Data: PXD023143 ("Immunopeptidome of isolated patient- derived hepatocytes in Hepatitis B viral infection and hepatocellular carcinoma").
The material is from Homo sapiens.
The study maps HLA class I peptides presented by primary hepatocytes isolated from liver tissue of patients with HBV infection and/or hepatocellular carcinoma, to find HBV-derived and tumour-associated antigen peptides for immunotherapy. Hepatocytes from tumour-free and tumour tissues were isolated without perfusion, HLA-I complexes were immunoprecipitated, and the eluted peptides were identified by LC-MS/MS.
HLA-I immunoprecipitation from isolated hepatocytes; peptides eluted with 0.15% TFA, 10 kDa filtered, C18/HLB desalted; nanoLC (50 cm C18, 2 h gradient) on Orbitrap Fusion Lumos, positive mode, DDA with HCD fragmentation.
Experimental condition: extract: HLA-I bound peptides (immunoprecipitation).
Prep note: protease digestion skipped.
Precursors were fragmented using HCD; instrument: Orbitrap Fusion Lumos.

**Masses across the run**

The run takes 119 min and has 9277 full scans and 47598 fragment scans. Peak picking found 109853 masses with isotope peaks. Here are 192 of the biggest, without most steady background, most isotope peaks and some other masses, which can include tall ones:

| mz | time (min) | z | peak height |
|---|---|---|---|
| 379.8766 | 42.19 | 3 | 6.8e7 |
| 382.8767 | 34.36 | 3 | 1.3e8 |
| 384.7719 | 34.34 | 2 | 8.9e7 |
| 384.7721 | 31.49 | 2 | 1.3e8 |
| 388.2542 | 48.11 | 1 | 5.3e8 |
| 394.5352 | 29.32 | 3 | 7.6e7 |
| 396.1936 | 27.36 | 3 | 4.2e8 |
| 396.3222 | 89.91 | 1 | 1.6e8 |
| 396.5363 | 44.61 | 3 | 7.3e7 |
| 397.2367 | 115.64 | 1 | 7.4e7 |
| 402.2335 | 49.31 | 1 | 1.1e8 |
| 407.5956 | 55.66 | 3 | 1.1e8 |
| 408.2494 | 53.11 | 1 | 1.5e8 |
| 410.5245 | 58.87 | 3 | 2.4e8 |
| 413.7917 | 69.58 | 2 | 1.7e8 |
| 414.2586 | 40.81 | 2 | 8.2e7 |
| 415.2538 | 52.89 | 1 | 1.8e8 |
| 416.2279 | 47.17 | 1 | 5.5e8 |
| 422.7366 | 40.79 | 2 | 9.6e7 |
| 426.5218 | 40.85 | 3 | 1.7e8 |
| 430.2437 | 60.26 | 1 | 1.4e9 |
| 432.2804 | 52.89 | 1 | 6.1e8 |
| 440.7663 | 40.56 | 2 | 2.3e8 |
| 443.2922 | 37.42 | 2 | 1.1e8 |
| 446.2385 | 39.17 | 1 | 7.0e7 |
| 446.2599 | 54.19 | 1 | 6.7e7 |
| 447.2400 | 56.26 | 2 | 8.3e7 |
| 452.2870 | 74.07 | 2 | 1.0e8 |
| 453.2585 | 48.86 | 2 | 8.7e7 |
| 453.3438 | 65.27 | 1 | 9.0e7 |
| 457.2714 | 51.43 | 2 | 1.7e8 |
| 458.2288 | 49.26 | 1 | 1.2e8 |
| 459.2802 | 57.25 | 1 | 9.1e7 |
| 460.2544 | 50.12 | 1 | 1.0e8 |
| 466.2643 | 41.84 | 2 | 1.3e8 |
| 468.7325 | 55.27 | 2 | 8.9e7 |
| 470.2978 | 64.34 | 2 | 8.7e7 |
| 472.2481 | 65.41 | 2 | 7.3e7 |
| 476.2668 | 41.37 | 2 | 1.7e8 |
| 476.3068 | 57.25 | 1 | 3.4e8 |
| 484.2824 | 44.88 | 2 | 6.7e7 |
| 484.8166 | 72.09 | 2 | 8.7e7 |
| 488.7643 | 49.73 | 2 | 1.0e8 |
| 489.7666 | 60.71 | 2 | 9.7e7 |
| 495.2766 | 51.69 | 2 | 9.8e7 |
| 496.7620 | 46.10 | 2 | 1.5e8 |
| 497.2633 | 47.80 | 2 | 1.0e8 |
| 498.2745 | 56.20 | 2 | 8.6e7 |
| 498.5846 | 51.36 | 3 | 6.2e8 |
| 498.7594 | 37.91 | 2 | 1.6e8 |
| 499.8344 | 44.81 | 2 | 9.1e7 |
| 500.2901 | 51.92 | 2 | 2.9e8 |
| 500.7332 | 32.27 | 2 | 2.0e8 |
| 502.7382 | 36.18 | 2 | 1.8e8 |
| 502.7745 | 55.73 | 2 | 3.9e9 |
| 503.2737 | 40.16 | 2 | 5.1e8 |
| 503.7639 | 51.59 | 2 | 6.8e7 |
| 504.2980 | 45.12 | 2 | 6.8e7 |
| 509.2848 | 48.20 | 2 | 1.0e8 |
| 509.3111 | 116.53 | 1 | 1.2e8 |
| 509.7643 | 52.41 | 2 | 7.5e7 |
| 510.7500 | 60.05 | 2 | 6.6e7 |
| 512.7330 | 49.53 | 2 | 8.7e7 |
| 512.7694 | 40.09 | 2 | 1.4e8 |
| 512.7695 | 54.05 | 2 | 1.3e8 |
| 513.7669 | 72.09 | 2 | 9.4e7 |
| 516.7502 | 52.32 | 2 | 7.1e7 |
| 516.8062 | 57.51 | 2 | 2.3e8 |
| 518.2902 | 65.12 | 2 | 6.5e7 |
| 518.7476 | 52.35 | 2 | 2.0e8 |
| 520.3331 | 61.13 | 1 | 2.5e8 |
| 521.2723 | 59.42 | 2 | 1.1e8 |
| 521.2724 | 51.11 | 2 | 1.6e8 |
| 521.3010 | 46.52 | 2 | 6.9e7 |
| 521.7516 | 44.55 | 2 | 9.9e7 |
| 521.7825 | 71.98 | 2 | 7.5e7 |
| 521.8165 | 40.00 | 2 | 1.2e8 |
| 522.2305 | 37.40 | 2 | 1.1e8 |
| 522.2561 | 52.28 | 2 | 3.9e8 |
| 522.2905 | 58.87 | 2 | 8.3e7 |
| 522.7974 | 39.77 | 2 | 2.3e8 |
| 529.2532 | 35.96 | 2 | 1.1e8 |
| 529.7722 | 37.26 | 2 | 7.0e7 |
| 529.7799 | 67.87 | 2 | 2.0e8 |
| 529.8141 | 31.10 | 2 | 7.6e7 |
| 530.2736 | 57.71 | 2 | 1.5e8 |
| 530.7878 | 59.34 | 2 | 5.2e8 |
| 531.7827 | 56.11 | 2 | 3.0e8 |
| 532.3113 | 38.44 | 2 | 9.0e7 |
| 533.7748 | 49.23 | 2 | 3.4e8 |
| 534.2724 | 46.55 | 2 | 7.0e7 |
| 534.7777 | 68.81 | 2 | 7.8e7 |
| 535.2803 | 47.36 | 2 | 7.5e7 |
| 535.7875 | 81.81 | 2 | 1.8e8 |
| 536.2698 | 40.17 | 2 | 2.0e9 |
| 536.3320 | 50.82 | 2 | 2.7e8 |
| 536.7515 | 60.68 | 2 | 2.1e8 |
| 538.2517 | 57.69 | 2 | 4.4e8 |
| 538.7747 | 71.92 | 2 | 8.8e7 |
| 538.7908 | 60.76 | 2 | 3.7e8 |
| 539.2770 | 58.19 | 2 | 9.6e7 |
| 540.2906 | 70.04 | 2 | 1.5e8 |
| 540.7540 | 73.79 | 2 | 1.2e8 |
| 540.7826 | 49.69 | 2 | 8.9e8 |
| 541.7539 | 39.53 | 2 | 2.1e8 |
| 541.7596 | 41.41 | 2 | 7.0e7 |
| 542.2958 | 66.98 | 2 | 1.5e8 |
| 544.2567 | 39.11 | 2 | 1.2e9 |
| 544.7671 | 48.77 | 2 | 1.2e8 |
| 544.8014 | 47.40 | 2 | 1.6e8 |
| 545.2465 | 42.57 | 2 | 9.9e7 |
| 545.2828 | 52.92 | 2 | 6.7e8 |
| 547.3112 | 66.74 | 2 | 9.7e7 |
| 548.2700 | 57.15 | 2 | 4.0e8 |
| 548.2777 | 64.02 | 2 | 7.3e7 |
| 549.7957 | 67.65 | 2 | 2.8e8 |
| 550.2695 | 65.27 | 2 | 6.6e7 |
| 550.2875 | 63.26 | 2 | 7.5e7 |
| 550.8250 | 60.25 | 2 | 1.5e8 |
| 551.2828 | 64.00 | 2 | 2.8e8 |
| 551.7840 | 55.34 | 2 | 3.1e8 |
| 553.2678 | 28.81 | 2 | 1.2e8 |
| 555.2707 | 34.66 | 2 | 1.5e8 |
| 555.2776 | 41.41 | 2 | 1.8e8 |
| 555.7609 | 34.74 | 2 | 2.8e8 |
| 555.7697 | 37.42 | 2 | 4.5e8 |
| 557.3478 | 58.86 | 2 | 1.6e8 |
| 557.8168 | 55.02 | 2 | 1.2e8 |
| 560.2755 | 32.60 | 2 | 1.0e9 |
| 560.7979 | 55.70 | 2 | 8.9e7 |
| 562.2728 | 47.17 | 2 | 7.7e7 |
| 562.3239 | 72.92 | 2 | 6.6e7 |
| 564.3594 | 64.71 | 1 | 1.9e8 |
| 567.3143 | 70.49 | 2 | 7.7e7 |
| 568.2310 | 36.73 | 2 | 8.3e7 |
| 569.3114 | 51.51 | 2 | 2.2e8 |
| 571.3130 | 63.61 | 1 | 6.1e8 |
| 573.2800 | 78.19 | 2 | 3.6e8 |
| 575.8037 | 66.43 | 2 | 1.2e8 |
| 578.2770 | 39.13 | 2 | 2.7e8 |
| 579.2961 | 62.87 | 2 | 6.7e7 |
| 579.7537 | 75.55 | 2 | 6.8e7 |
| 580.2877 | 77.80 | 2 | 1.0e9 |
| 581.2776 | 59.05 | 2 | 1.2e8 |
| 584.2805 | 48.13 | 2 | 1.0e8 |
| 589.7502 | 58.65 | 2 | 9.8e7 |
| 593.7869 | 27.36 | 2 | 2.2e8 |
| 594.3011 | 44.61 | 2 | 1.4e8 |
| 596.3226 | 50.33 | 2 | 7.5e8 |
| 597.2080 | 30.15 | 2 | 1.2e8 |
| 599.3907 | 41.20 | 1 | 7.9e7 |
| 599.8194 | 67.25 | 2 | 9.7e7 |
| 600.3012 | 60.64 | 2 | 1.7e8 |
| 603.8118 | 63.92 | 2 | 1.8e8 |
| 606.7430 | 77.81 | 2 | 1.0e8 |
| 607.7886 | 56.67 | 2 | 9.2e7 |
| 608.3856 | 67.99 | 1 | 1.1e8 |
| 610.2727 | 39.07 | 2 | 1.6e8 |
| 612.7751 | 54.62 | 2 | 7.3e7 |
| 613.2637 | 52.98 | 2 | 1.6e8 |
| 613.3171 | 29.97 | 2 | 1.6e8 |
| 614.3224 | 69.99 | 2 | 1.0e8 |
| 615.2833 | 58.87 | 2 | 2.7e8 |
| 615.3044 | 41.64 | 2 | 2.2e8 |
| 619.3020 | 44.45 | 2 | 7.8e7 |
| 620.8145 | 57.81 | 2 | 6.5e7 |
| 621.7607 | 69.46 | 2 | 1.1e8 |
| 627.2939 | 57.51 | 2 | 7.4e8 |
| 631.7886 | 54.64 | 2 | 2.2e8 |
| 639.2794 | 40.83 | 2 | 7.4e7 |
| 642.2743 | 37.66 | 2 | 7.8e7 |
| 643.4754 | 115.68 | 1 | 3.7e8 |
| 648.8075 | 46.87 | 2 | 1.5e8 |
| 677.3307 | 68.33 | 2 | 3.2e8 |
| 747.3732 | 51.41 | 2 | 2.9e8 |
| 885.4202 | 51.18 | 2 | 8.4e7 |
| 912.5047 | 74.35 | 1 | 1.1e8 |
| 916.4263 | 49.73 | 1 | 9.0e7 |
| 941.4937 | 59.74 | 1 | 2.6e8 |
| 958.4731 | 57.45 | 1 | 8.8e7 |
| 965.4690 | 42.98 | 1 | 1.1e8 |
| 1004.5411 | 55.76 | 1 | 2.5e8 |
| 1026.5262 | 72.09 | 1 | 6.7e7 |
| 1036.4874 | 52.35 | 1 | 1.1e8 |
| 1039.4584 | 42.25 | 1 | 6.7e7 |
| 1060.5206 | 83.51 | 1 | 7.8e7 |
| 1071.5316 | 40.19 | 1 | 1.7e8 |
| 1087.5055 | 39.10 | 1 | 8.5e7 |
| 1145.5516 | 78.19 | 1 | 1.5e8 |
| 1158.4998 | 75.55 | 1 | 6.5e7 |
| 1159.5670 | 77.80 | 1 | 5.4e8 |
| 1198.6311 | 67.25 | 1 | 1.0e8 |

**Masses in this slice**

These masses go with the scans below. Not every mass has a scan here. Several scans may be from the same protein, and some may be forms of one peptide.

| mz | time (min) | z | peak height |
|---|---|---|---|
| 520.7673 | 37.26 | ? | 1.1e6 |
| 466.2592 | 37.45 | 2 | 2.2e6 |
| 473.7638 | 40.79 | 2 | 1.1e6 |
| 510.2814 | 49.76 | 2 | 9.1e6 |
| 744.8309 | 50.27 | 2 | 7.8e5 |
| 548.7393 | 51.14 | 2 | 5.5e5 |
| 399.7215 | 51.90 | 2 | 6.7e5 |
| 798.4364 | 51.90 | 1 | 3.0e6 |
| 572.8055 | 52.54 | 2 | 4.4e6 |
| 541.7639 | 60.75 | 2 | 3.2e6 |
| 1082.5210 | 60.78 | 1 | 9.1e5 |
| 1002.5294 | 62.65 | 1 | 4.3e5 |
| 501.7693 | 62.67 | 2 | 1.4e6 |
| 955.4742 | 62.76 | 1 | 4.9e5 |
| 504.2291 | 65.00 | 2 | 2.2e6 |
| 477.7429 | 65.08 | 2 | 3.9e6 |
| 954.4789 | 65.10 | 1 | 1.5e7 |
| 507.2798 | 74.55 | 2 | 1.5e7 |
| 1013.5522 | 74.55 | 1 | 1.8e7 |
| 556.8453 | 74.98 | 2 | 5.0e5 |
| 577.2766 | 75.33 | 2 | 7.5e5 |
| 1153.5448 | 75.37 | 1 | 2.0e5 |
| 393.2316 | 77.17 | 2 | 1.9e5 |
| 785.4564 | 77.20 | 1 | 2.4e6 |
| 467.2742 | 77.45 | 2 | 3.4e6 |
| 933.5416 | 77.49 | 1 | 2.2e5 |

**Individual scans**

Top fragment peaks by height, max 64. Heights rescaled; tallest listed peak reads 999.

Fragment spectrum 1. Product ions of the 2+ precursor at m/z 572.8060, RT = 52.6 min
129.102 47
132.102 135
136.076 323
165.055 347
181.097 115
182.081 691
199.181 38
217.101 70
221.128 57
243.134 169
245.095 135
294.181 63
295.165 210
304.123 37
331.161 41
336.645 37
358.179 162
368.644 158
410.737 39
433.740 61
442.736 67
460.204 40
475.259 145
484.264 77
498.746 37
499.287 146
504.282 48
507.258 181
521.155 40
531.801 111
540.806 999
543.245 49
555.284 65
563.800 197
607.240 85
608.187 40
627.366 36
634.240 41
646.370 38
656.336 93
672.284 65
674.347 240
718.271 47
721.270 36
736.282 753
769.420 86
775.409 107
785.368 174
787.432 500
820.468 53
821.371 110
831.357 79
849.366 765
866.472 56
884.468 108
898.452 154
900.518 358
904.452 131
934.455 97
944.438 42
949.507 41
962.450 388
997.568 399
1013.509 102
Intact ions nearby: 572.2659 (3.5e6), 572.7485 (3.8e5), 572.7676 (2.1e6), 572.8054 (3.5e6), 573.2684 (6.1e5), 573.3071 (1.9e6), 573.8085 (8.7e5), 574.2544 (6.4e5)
Candidate: M[Oxidation]PLLRQEEL
Estimated probability: 99%
Next best: n/a
Source protein: EH domain-containing protein 2 (EHD2, Q9NZN4)
Explained peaks:
132.102 y1
674.347 y5
787.432 y6
900.518 y7
997.568 y8
499.287 y8++
245.095 b2
358.179 b3
627.366 b5
884.468 b7
442.736 b7++
1013.509 b8
507.258 b8++
243.134 y2-H2O
656.336 y5-H2O
769.420 y6-H2O
181.097 b2-CH4SO
294.181 b3-CH4SO
820.468 b7-CH4SO
949.507 b8-CH4SO
498.746 b8-NH3++
217.101 a2
540.806 prec-CH4SO++
563.800 prec-H2O++
Another precursor seems to contribute: KSDEM[Oxidation]ELLY, charge 2, m/z 572.27; its peaks: y1 182.081, y2 295.165, b3 331.161, b4 460.204, b5 607.240, b6 736.282, b7 849.366, b8 962.450

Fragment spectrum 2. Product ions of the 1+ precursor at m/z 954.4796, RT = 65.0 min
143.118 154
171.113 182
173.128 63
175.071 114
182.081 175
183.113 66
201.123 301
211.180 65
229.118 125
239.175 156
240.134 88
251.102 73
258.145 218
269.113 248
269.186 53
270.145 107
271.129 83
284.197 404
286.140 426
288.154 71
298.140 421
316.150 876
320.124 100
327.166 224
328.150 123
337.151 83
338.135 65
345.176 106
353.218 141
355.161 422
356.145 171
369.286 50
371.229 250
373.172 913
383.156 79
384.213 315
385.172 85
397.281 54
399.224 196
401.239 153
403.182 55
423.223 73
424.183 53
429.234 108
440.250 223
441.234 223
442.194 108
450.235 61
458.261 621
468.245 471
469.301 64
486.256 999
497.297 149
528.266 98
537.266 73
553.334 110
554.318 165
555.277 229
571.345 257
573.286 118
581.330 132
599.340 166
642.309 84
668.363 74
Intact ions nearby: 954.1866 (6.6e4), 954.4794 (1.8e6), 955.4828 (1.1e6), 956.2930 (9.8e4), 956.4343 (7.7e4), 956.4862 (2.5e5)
Candidate: LSDLGISSY
Estimated probability: 98%
Next best: n/a
Source protein: Phospholipid-transporting ATPase ABCA1 (ABCA1, O95477)
Explained peaks:
182.081 y1
269.113 y2
356.145 y3
201.123 b2
316.150 b3
429.234 b4
486.256 b5
599.340 b6
251.102 y2-H2O
338.135 y3-H2O
468.245 b5-H2O
581.330 b6-H2O
668.363 b7-H2O
173.128 a2
288.154 a3
401.239 a4
458.261 a5
571.345 a6
240.134 internal-GIS-H2O
258.145 internal-GIS
284.197 internal-LGI
286.140 internal-DLG
345.176 internal-GISS
371.229 internal-LGIS
373.172 internal-SDLG
399.224 internal-DLGI

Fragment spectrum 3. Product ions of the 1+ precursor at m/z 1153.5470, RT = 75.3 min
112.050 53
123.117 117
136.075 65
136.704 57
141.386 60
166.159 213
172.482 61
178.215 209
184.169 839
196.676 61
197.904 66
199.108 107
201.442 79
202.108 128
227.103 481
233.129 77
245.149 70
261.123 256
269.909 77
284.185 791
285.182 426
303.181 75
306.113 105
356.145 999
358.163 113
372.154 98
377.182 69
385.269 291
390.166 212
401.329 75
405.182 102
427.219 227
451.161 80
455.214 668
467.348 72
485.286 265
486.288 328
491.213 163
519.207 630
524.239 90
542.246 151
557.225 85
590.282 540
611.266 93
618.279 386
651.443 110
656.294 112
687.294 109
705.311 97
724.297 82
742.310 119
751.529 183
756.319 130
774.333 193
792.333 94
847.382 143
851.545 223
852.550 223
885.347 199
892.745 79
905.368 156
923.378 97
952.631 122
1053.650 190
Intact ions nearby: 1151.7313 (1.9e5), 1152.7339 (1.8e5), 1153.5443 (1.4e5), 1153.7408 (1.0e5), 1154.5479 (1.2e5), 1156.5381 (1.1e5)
Candidate: YPEEVSSMVL
Estimated probability: 99%
Next best: n/a
Source protein: Heat shock cognate 71 kDa protein (HSPA8, P11142)
Explained peaks:
261.123 b2
390.166 b3
519.207 b4
618.279 b5
705.311 b6
792.333 b7
923.378 b8
687.294 b6-H2O
774.333 b7-H2O
905.368 b8-H2O
233.129 a2
491.213 a4
590.282 a5
136.075 imm Y

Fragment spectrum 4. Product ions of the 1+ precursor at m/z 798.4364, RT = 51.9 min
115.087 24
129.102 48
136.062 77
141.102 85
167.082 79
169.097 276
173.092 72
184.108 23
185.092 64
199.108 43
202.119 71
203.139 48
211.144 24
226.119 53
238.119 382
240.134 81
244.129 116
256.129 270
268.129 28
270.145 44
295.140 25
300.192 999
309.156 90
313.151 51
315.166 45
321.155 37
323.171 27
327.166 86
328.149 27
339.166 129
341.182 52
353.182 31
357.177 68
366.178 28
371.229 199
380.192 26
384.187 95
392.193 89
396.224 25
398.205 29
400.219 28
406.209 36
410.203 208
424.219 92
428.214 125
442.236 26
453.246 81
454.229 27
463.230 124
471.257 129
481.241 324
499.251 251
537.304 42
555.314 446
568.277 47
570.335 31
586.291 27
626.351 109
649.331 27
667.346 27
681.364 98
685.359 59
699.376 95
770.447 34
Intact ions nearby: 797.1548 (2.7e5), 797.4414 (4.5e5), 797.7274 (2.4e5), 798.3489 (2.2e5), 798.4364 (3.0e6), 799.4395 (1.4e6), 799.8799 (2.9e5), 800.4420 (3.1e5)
Candidate: TAAPSAPAL
Estimated probability: 99%
Next best: n/a
Source protein: Linker for activation of T-cells family member 1 (LAT, O43561)
Explained peaks:
203.139 y2
300.192 y3
371.229 y4
555.314 y6
626.351 y7
173.092 b2
244.129 b3
341.182 b4
428.214 b5
499.251 b6
667.346 b8
537.304 y6-H2O
323.171 b4-H2O
410.203 b5-H2O
481.241 b6-H2O
649.331 b8-H2O
400.219 a5
471.257 a6
141.102 internal-AP-CO
167.082 internal-PS-H2O
169.097 internal-AP
185.092 internal-PS
238.119 internal-APS-H2O
240.134 internal-AAP
256.129 internal-APS
327.166 internal-AAPS
353.182 internal-PSAP
424.219 internal-PSAPA

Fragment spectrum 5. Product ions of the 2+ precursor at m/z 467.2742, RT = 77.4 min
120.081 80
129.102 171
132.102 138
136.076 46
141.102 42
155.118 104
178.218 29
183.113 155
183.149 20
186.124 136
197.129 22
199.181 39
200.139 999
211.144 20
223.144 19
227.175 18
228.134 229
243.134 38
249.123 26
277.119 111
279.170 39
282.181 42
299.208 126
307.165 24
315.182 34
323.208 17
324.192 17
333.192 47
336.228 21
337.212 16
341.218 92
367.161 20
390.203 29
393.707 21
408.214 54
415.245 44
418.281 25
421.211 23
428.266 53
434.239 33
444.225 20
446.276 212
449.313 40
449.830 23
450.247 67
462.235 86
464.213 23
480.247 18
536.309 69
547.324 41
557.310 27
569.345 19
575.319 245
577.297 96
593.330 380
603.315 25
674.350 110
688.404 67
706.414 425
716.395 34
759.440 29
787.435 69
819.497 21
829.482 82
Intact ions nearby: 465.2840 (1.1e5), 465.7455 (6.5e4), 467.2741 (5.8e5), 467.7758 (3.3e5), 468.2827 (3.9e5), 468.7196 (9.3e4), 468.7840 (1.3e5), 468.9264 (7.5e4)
Candidate: NLLGKFEL
Estimated probability: 99%
Next best: n/a
Source protein: Heat shock cognate 71 kDa protein (HSPA8, P11142)
Explained peaks:
132.102 y1
408.214 y3
536.309 y4
593.330 y5
706.414 y6
819.497 y7
228.134 b2
341.218 b3
243.134 y2-H2O
390.203 y3-H2O
575.319 y5-H2O
688.404 y6-H2O
323.208 b3-H2O
324.192 b3-NH3
200.139 a2
186.124 internal-GK
199.181 internal-LL-CO
227.175 internal-LL
249.123 internal-FE-CO
277.119 internal-FE
299.208 internal-LGK
333.192 internal-GKF
446.276 internal-LGKF
462.235 internal-GKFE
120.081 imm F

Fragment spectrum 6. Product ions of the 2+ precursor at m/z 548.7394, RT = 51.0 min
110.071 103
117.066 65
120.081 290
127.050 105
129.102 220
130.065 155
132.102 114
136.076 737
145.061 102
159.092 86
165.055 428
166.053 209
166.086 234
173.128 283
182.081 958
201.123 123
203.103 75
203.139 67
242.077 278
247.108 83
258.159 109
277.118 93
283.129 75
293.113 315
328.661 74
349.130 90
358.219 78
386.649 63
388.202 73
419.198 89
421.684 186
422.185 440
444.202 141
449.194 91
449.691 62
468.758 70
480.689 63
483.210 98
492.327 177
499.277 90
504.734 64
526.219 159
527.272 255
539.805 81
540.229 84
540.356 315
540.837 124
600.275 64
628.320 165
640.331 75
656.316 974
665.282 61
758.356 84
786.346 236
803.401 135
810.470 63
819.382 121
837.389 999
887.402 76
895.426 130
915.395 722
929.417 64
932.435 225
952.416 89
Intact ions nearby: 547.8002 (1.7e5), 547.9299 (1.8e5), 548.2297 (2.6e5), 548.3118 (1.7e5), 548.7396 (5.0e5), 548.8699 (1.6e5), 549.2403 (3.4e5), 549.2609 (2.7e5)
Candidate: GSDPRSWEY
Estimated probability: 99%
Next best: n/a
Source protein: Protein phosphatase 1 regulatory subunit 15A (PPP1R15A, O75807)
Explained peaks:
182.081 y1
837.389 y6
419.198 y6++
952.416 y7
145.061 b2
600.275 b6
786.346 b7
915.395 b8
293.113 y2-H2O
819.382 y6-H2O
127.050 b2-H2O
242.077 b3-H2O
449.194 b8-H2O++
449.691 b8-NH3++
117.066 a2
758.356 a7
887.402 a8
540.229 prec-NH3++
527.272 internal-PRSW
656.316 internal-PRSWE
136.076 imm Y
159.092 imm W

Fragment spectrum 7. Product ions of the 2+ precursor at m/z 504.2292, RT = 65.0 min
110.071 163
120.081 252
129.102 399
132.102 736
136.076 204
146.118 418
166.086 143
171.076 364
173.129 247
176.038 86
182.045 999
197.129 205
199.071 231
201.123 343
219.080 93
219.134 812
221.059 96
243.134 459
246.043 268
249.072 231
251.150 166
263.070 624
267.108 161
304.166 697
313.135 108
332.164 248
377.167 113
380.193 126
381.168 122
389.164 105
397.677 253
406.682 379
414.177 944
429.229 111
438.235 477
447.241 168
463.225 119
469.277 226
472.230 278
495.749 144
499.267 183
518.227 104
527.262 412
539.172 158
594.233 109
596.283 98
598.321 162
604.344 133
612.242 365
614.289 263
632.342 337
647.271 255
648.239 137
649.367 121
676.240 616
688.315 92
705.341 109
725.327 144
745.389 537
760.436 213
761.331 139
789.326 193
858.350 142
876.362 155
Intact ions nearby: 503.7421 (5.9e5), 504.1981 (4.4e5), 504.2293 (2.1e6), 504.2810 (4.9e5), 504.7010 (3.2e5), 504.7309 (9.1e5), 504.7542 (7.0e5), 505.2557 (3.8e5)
Candidate: DM[Oxidation]FEHISL
Estimated probability: 99%
Next best: n/a
Source protein: Cytochrome P450 4F2 (CYP4F2, P78329) (or a close relative)
Explained peaks:
132.102 y1
219.134 y2
469.277 y4
598.321 y5
745.389 y6
263.070 b2
676.240 b5
789.326 b6
876.362 b7
201.123 y2-H2O
199.071 b2-CH4SO
612.242 b5-CH4SO
725.327 b6-CH4SO
858.350 b7-H2O
761.331 a6
472.230 prec-CH4SO++
380.193 internal-EHI
414.177 internal-FEH
527.262 internal-FEHI
110.071 imm H
120.081 imm F

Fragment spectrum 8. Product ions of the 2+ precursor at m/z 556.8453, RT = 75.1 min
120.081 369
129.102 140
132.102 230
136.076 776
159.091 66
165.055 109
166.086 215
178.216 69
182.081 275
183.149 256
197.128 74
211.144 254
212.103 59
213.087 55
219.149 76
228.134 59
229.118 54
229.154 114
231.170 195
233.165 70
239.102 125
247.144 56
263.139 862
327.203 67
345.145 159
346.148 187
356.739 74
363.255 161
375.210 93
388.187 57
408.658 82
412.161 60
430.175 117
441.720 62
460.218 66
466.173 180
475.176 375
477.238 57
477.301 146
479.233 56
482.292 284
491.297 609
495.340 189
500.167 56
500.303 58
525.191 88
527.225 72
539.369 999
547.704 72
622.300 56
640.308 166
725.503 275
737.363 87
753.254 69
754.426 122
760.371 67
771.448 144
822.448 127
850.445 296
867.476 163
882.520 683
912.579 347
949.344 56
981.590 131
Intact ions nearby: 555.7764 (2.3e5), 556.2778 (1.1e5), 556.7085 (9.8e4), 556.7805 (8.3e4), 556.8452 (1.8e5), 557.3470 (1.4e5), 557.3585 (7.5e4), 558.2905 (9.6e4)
Candidate: [Gln->pyro-Glu]-QLYPRLKVL
Estimated probability: 95%
Next best: n/a
Source protein: Transmembrane protein 214 (TMEM214, Q6NUQ4)
Explained peaks:
132.102 y1
231.170 y2
725.503 y6
363.255 y6++
388.187 b3
754.426 b6
882.520 b7
981.590 b8
491.297 b8++
482.292 b8-H2O++
197.128 a2
495.340 internal-PRLK
136.076 imm Y

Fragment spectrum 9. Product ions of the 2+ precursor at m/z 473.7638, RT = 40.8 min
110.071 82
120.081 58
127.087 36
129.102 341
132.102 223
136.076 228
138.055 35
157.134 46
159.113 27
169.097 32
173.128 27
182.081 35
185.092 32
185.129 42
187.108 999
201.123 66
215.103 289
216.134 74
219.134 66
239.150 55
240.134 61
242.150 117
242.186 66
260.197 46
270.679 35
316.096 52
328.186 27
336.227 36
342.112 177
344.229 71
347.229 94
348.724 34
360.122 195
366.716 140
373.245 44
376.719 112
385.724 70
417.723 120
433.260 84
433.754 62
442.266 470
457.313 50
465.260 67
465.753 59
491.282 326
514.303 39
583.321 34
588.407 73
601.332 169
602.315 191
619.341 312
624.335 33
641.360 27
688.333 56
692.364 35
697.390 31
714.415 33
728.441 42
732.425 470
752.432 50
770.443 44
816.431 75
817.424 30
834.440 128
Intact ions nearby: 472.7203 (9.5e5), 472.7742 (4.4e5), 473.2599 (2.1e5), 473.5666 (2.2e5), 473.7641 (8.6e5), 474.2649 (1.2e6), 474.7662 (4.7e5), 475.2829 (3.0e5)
Candidate: DVIQKGSSL
Estimated probability: 99%
Next best: n/a
Source protein: Centrosomal protein of 85 kDa (CEP85, Q6P2H3)
Explained peaks:
132.102 y1
219.134 y2
491.282 y5
619.341 y6
732.425 y7
366.716 y7++
215.103 b2
328.186 b3
641.360 b6
201.123 y2-H2O
601.332 y6-H2O
602.315 y6-NH3
714.415 y7-H2O
624.335 b6-NH3
187.108 a2
242.150 internal-IQ

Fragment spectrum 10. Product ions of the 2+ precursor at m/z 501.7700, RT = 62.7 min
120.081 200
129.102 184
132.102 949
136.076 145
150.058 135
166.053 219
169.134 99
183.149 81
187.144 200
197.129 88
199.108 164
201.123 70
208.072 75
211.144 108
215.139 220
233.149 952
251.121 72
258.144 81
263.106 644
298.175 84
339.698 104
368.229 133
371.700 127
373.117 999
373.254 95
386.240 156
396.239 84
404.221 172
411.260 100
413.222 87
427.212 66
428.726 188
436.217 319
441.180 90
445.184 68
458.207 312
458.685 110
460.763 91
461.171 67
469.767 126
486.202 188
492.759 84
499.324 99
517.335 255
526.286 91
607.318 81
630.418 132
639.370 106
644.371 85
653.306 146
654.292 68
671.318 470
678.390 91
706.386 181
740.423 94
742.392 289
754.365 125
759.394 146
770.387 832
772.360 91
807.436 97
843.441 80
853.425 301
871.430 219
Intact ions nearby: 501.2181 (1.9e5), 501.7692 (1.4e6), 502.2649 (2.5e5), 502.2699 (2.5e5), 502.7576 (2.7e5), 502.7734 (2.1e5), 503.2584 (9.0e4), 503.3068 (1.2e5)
Candidate: [Gln->pyro-Glu]-QNM[Oxidation]IKGVTL
Estimated probability: 95%
Next best: n/a
Source protein: Large ribosomal subunit protein uL6 (RPL9, P32969)
Explained peaks:
132.102 y1
233.149 y2
517.335 y5
630.418 y6
373.117 b3
486.202 b4
671.318 b6
770.387 b7
871.430 b8
436.217 b8++
215.139 y2-H2O
499.324 y5-H2O
208.072 b2-H2O
607.318 b6-CH4SO
653.306 b6-H2O
654.292 b6-NH3
706.386 b7-CH4SO
807.436 b8-CH4SO
853.425 b8-H2O
427.212 b8-H2O++
458.207 a4
742.392 a7
843.441 a8
469.767 prec-CH4SO++
492.759 prec-H2O++
201.123 internal-VT
258.144 internal-GVT
386.240 internal-KGVT

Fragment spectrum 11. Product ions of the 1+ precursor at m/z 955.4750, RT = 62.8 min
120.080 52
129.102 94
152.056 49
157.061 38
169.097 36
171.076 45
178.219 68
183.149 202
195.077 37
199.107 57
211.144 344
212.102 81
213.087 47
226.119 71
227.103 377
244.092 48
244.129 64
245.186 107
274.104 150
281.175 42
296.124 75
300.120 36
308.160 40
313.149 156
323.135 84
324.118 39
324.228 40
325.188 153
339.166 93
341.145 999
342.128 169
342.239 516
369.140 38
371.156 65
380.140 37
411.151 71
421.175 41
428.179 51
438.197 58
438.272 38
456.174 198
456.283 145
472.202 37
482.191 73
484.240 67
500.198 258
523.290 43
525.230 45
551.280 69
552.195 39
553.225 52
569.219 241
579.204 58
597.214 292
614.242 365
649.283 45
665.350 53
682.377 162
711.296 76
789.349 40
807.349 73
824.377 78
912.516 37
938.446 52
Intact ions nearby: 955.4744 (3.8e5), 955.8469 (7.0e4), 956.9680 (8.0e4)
Candidate: SADPENPLL
Estimated probability: 99%
Next best: n/a
Source protein: Zinc finger protein ZFPM2 (ZFPM2, Q8WW38)
Explained peaks:
245.186 y2
342.239 y3
456.283 y4
682.377 y6
274.104 b3
371.156 b4
500.198 b5
614.242 b6
711.296 b7
824.377 b8
324.228 y3-H2O
438.272 y4-H2O
665.350 y6-NH3
482.191 b5-H2O
597.214 b6-NH3
807.349 b8-NH3
472.202 a5
938.446 prec-NH3
323.135 internal-PEN-H2O
324.118 internal-DPE-H2O
325.188 internal-NPL
341.145 internal-PEN
342.128 internal-DPE
438.197 internal-PENP
456.174 internal-DPEN
551.280 internal-PENPL

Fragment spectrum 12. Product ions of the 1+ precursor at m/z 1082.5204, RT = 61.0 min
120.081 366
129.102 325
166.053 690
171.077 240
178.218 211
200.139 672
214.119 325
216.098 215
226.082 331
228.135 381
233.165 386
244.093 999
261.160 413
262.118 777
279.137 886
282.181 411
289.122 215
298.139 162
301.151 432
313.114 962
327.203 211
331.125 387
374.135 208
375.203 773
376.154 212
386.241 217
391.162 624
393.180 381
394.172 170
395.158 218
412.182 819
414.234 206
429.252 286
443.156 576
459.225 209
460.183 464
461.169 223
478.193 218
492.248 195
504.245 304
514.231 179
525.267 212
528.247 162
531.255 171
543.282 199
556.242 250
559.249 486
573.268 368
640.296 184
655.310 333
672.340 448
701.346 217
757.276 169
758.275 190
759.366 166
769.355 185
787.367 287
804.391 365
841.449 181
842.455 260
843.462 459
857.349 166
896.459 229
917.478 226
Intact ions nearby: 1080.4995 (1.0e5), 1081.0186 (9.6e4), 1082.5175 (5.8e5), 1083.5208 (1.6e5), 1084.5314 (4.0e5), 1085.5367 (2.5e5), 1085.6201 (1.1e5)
Candidate: IFNESVNIM[Oxidation]
Estimated probability: 99%
Next best: n/a
Source protein: Cytochrome P450 4F2 (CYP4F2, P78329) (or a close relative)
Explained peaks:
166.053 y1
279.137 y2
393.180 y3
492.248 y4
261.160 b2
375.203 b3
504.245 b4
804.391 b7
917.478 b8
573.268 b5-H2O
672.340 b6-H2O
787.367 b7-NH3
233.165 a2
301.151 internal-SVN
313.114 internal-NES-H2O
327.203 internal-VNI
331.125 internal-NES
391.162 internal-FNE
414.234 internal-SVNI
478.193 internal-FNES
120.081 imm F

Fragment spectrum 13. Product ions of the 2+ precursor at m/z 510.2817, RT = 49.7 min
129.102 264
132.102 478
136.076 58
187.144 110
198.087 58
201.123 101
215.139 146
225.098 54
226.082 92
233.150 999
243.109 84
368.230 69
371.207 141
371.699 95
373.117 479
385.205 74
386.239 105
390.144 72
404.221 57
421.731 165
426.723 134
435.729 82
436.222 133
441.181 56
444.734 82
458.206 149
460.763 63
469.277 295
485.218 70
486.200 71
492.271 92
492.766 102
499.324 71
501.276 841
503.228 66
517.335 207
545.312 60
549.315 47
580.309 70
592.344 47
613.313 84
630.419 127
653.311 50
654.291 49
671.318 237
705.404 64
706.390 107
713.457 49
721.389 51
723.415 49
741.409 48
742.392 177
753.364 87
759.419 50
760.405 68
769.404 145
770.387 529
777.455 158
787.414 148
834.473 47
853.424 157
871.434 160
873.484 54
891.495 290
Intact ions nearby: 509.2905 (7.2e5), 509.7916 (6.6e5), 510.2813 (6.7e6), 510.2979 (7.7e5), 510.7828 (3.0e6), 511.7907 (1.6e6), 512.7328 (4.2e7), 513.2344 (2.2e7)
Compared with scan 10, this peptide measures about 17.02 Da heavier. Shared peaks include scan 10's y1, y2, y5 and y6. Shifted by that mass, divided by the ion's charge: that scan's b3 to 390.144, b4 to 503.228, b7 to 787.414, b8++ to 444.734.
Candidate: QNM[Oxidation]IKGVTL
Estimated probability: 99%
Next best: n/a
Source protein: Large ribosomal subunit protein uL6 (RPL9, P32969)
Explained peaks:
132.102 y1
233.150 y2
517.335 y5
630.419 y6
777.455 y7
891.495 y8
243.109 b2
390.144 b3
503.228 b4
787.414 b7
444.734 b8++
215.139 y2-H2O
499.324 y5-H2O
713.457 y7-CH4SO
873.484 y8-H2O
225.098 b2-H2O
226.082 b2-NH3
373.117 b3-NH3
485.218 b4-H2O
486.200 b4-NH3
613.313 b5-H2O
671.318 b6-NH3
723.415 b7-CH4SO
769.404 b7-H2O
770.387 b7-NH3
385.205 b7-H2O++
871.434 b8-NH3
435.729 b8-H2O++
436.222 b8-NH3++
759.419 a7
501.276 prec-H2O++
201.123 internal-VT
386.239 internal-KGVT

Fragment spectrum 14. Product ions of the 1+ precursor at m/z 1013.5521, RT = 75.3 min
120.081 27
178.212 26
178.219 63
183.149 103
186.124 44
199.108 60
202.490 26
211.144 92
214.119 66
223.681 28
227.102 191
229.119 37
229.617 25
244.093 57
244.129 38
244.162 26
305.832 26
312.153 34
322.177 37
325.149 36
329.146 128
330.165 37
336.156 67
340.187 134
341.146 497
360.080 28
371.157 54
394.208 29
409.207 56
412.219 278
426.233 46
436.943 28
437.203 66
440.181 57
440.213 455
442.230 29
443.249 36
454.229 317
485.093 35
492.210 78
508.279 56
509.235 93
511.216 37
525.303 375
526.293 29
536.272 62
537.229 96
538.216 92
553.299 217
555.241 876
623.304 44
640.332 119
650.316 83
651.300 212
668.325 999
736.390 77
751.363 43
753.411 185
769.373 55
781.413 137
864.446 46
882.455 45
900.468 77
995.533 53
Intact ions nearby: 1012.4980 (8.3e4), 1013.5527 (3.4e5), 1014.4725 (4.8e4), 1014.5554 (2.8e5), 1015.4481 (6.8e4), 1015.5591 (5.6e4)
Candidate: IPENVDITL
Estimated probability: 99%
Next best: n/a
Source protein: Large ribosomal subunit protein uL6 (RPL9, P32969)
Explained peaks:
900.468 y8
211.144 b2
340.187 b3
454.229 b4
553.299 b5
668.325 b6
781.413 b7
882.455 b8
443.249 y4-H2O
437.203 b4-NH3
536.272 b5-NH3
650.316 b6-H2O
651.300 b6-NH3
864.446 b8-H2O
183.149 a2
426.233 a4
525.303 a5
640.332 a6
753.411 a7
995.533 prec-H2O
312.153 internal-DIT-H2O
329.146 internal-NVD
330.165 internal-DIT
341.146 internal-PEN
440.213 internal-PENV
442.230 internal-NVDI
555.241 internal-PENVD

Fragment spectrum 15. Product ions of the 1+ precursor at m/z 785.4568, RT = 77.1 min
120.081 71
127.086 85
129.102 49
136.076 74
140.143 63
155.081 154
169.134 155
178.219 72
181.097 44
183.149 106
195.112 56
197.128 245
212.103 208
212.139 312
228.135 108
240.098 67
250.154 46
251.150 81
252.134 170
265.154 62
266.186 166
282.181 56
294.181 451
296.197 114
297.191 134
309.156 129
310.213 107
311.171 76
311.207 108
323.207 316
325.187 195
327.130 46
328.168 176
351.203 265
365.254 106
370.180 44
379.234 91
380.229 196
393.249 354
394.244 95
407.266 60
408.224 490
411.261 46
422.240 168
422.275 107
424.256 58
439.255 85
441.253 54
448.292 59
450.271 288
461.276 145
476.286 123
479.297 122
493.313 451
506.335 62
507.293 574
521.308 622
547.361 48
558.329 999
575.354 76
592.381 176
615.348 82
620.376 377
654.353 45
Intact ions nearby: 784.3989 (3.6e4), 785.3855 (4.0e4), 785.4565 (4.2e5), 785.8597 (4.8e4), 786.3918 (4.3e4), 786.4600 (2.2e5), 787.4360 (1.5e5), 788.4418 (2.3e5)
Candidate: IGGPPVVF
Estimated probability: 99%
Next best: n/a
Source protein: Phospholipid-transporting ATPase ABCA1 (ABCA1, O95477)
Explained peaks:
265.154 y2
461.276 y4
558.329 y5
615.348 y6
228.135 b3
325.187 b4
422.240 b5
521.308 b6
620.376 b7
297.191 a4
394.244 a5
493.313 a6
592.381 a7
212.103 internal-GGP
252.134 internal-GPP
294.181 internal-PPV
296.197 internal-PVV
309.156 internal-GGPP
351.203 internal-GPPV
393.249 internal-PPVV
120.081 imm F

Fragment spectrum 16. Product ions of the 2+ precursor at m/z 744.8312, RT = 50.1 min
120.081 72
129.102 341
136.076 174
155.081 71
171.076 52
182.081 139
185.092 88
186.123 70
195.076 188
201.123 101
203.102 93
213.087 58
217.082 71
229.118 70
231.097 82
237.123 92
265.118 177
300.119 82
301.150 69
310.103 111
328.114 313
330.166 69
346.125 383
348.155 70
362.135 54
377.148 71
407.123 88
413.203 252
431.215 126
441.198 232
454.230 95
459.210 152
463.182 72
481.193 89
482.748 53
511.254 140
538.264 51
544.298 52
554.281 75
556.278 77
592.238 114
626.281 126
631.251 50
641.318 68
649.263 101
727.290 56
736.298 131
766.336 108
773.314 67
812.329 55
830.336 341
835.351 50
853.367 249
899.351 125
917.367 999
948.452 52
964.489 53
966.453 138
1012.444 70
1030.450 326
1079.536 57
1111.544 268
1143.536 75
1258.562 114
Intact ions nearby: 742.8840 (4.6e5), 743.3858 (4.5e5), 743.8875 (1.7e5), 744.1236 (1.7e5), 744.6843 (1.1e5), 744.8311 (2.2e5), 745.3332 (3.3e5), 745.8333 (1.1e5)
Candidate: ETDLLSGM[Oxidation]DGKGSY
Estimated probability: 99%
Next best: n/a
Source protein: Phospholipid-transporting ATPase ABCA1 (ABCA1, O95477)
Explained peaks:
182.081 y1
454.230 y4
511.254 y5
626.281 y6
773.314 y7
830.336 y8
917.367 y9
1030.450 y10
1143.536 y11
1258.562 y12
231.097 b2
346.125 b3
459.210 b4
766.336 y8-CH4SO
812.329 y8-H2O
853.367 y9-CH4SO
899.351 y9-H2O
966.453 y10-CH4SO
1012.444 y10-H2O
1079.536 y11-CH4SO
213.087 b2-H2O
328.114 b3-H2O
441.198 b4-H2O
554.281 b5-H2O
641.318 b6-H2O
203.102 a2
431.215 a4
186.123 internal-GK
201.123 internal-LS
217.082 internal-TD
229.118 internal-DL
301.150 internal-DGK
330.166 internal-TDL
407.123 internal-SGM[Oxidation]D
136.076 imm Y

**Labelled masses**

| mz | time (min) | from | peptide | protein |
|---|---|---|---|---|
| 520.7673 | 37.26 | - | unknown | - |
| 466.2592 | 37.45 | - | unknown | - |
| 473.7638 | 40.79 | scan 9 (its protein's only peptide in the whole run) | DVIQKGSSL | CEP85 (rests on one peptide) |
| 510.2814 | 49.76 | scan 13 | QNM[Oxidation]IKGVTL | RPL9 |
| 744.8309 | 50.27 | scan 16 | ETDLLSGM[Oxidation]DGKGSY | ABCA1 |
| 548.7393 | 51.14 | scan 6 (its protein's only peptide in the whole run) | GSDPRSWEY | PPP1R15A (rests on one peptide) |
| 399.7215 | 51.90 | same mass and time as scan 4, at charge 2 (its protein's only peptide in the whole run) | TAAPSAPAL | LAT (rests on one peptide) |
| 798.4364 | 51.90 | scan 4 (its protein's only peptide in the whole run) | TAAPSAPAL | LAT (rests on one peptide) |
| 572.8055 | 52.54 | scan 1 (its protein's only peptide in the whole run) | M[Oxidation]PLLRQEEL | EHD2 (rests on one peptide) |
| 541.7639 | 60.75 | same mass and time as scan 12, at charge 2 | IFNESVNIM[Oxidation] | CYP4F2 (or a close relative) |
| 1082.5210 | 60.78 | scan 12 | IFNESVNIM[Oxidation] | CYP4F2 (or a close relative) |
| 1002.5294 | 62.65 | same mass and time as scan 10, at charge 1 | [Gln->pyro-Glu]-QNM[Oxidation]IKGVTL | RPL9 |
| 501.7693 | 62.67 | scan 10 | [Gln->pyro-Glu]-QNM[Oxidation]IKGVTL | RPL9 |
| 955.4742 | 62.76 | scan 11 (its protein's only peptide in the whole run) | SADPENPLL | ZFPM2 (rests on one peptide) |
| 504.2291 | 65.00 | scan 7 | DM[Oxidation]FEHISL | CYP4F2 (or a close relative) |
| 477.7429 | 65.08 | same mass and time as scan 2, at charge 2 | LSDLGISSY | ABCA1 |
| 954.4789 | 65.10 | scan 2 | LSDLGISSY | ABCA1 |
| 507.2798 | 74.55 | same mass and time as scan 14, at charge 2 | IPENVDITL | RPL9 |
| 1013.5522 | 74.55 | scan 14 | IPENVDITL | RPL9 |
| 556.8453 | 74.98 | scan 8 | [Gln->pyro-Glu]-QLYPRLKVL | TMEM214 |
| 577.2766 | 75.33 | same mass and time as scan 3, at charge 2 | YPEEVSSMVL | HSPA8 |
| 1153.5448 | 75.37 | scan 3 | YPEEVSSMVL | HSPA8 |
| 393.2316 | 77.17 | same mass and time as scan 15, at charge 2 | IGGPPVVF | ABCA1 |
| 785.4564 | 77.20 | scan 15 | IGGPPVVF | ABCA1 |
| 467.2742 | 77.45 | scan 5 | NLLGKFEL | HSPA8 |
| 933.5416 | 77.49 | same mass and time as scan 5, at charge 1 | NLLGKFEL | HSPA8 |

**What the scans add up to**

- Scans 2, 15 and 16: 3 peptides of Phospholipid-transporting ATPase ABCA1 (ABCA1, O95477). These scans cover residues 1229-1237, 1304-1317 and 2060-2067 of its 2261 residues.
- Scans 3 and 5: 2 peptides of Heat shock cognate 71 kDa protein (HSPA8, P11142). These scans cover residues 115-124 and 454-461 of its 646 residues.
- Scans 7 and 12: 2 peptides of Cytochrome P450 4F2 (CYP4F2, P78329). These scans cover residues 166-174 and 190-197 of its 520 residues. Each could also come from a close relative.
- Scans 10, 13 and 14: 2 peptides of Large ribosomal subunit protein uL6 (RPL9, P32969). These scans cover residues 12-20 and 78-86 of its 192 residues.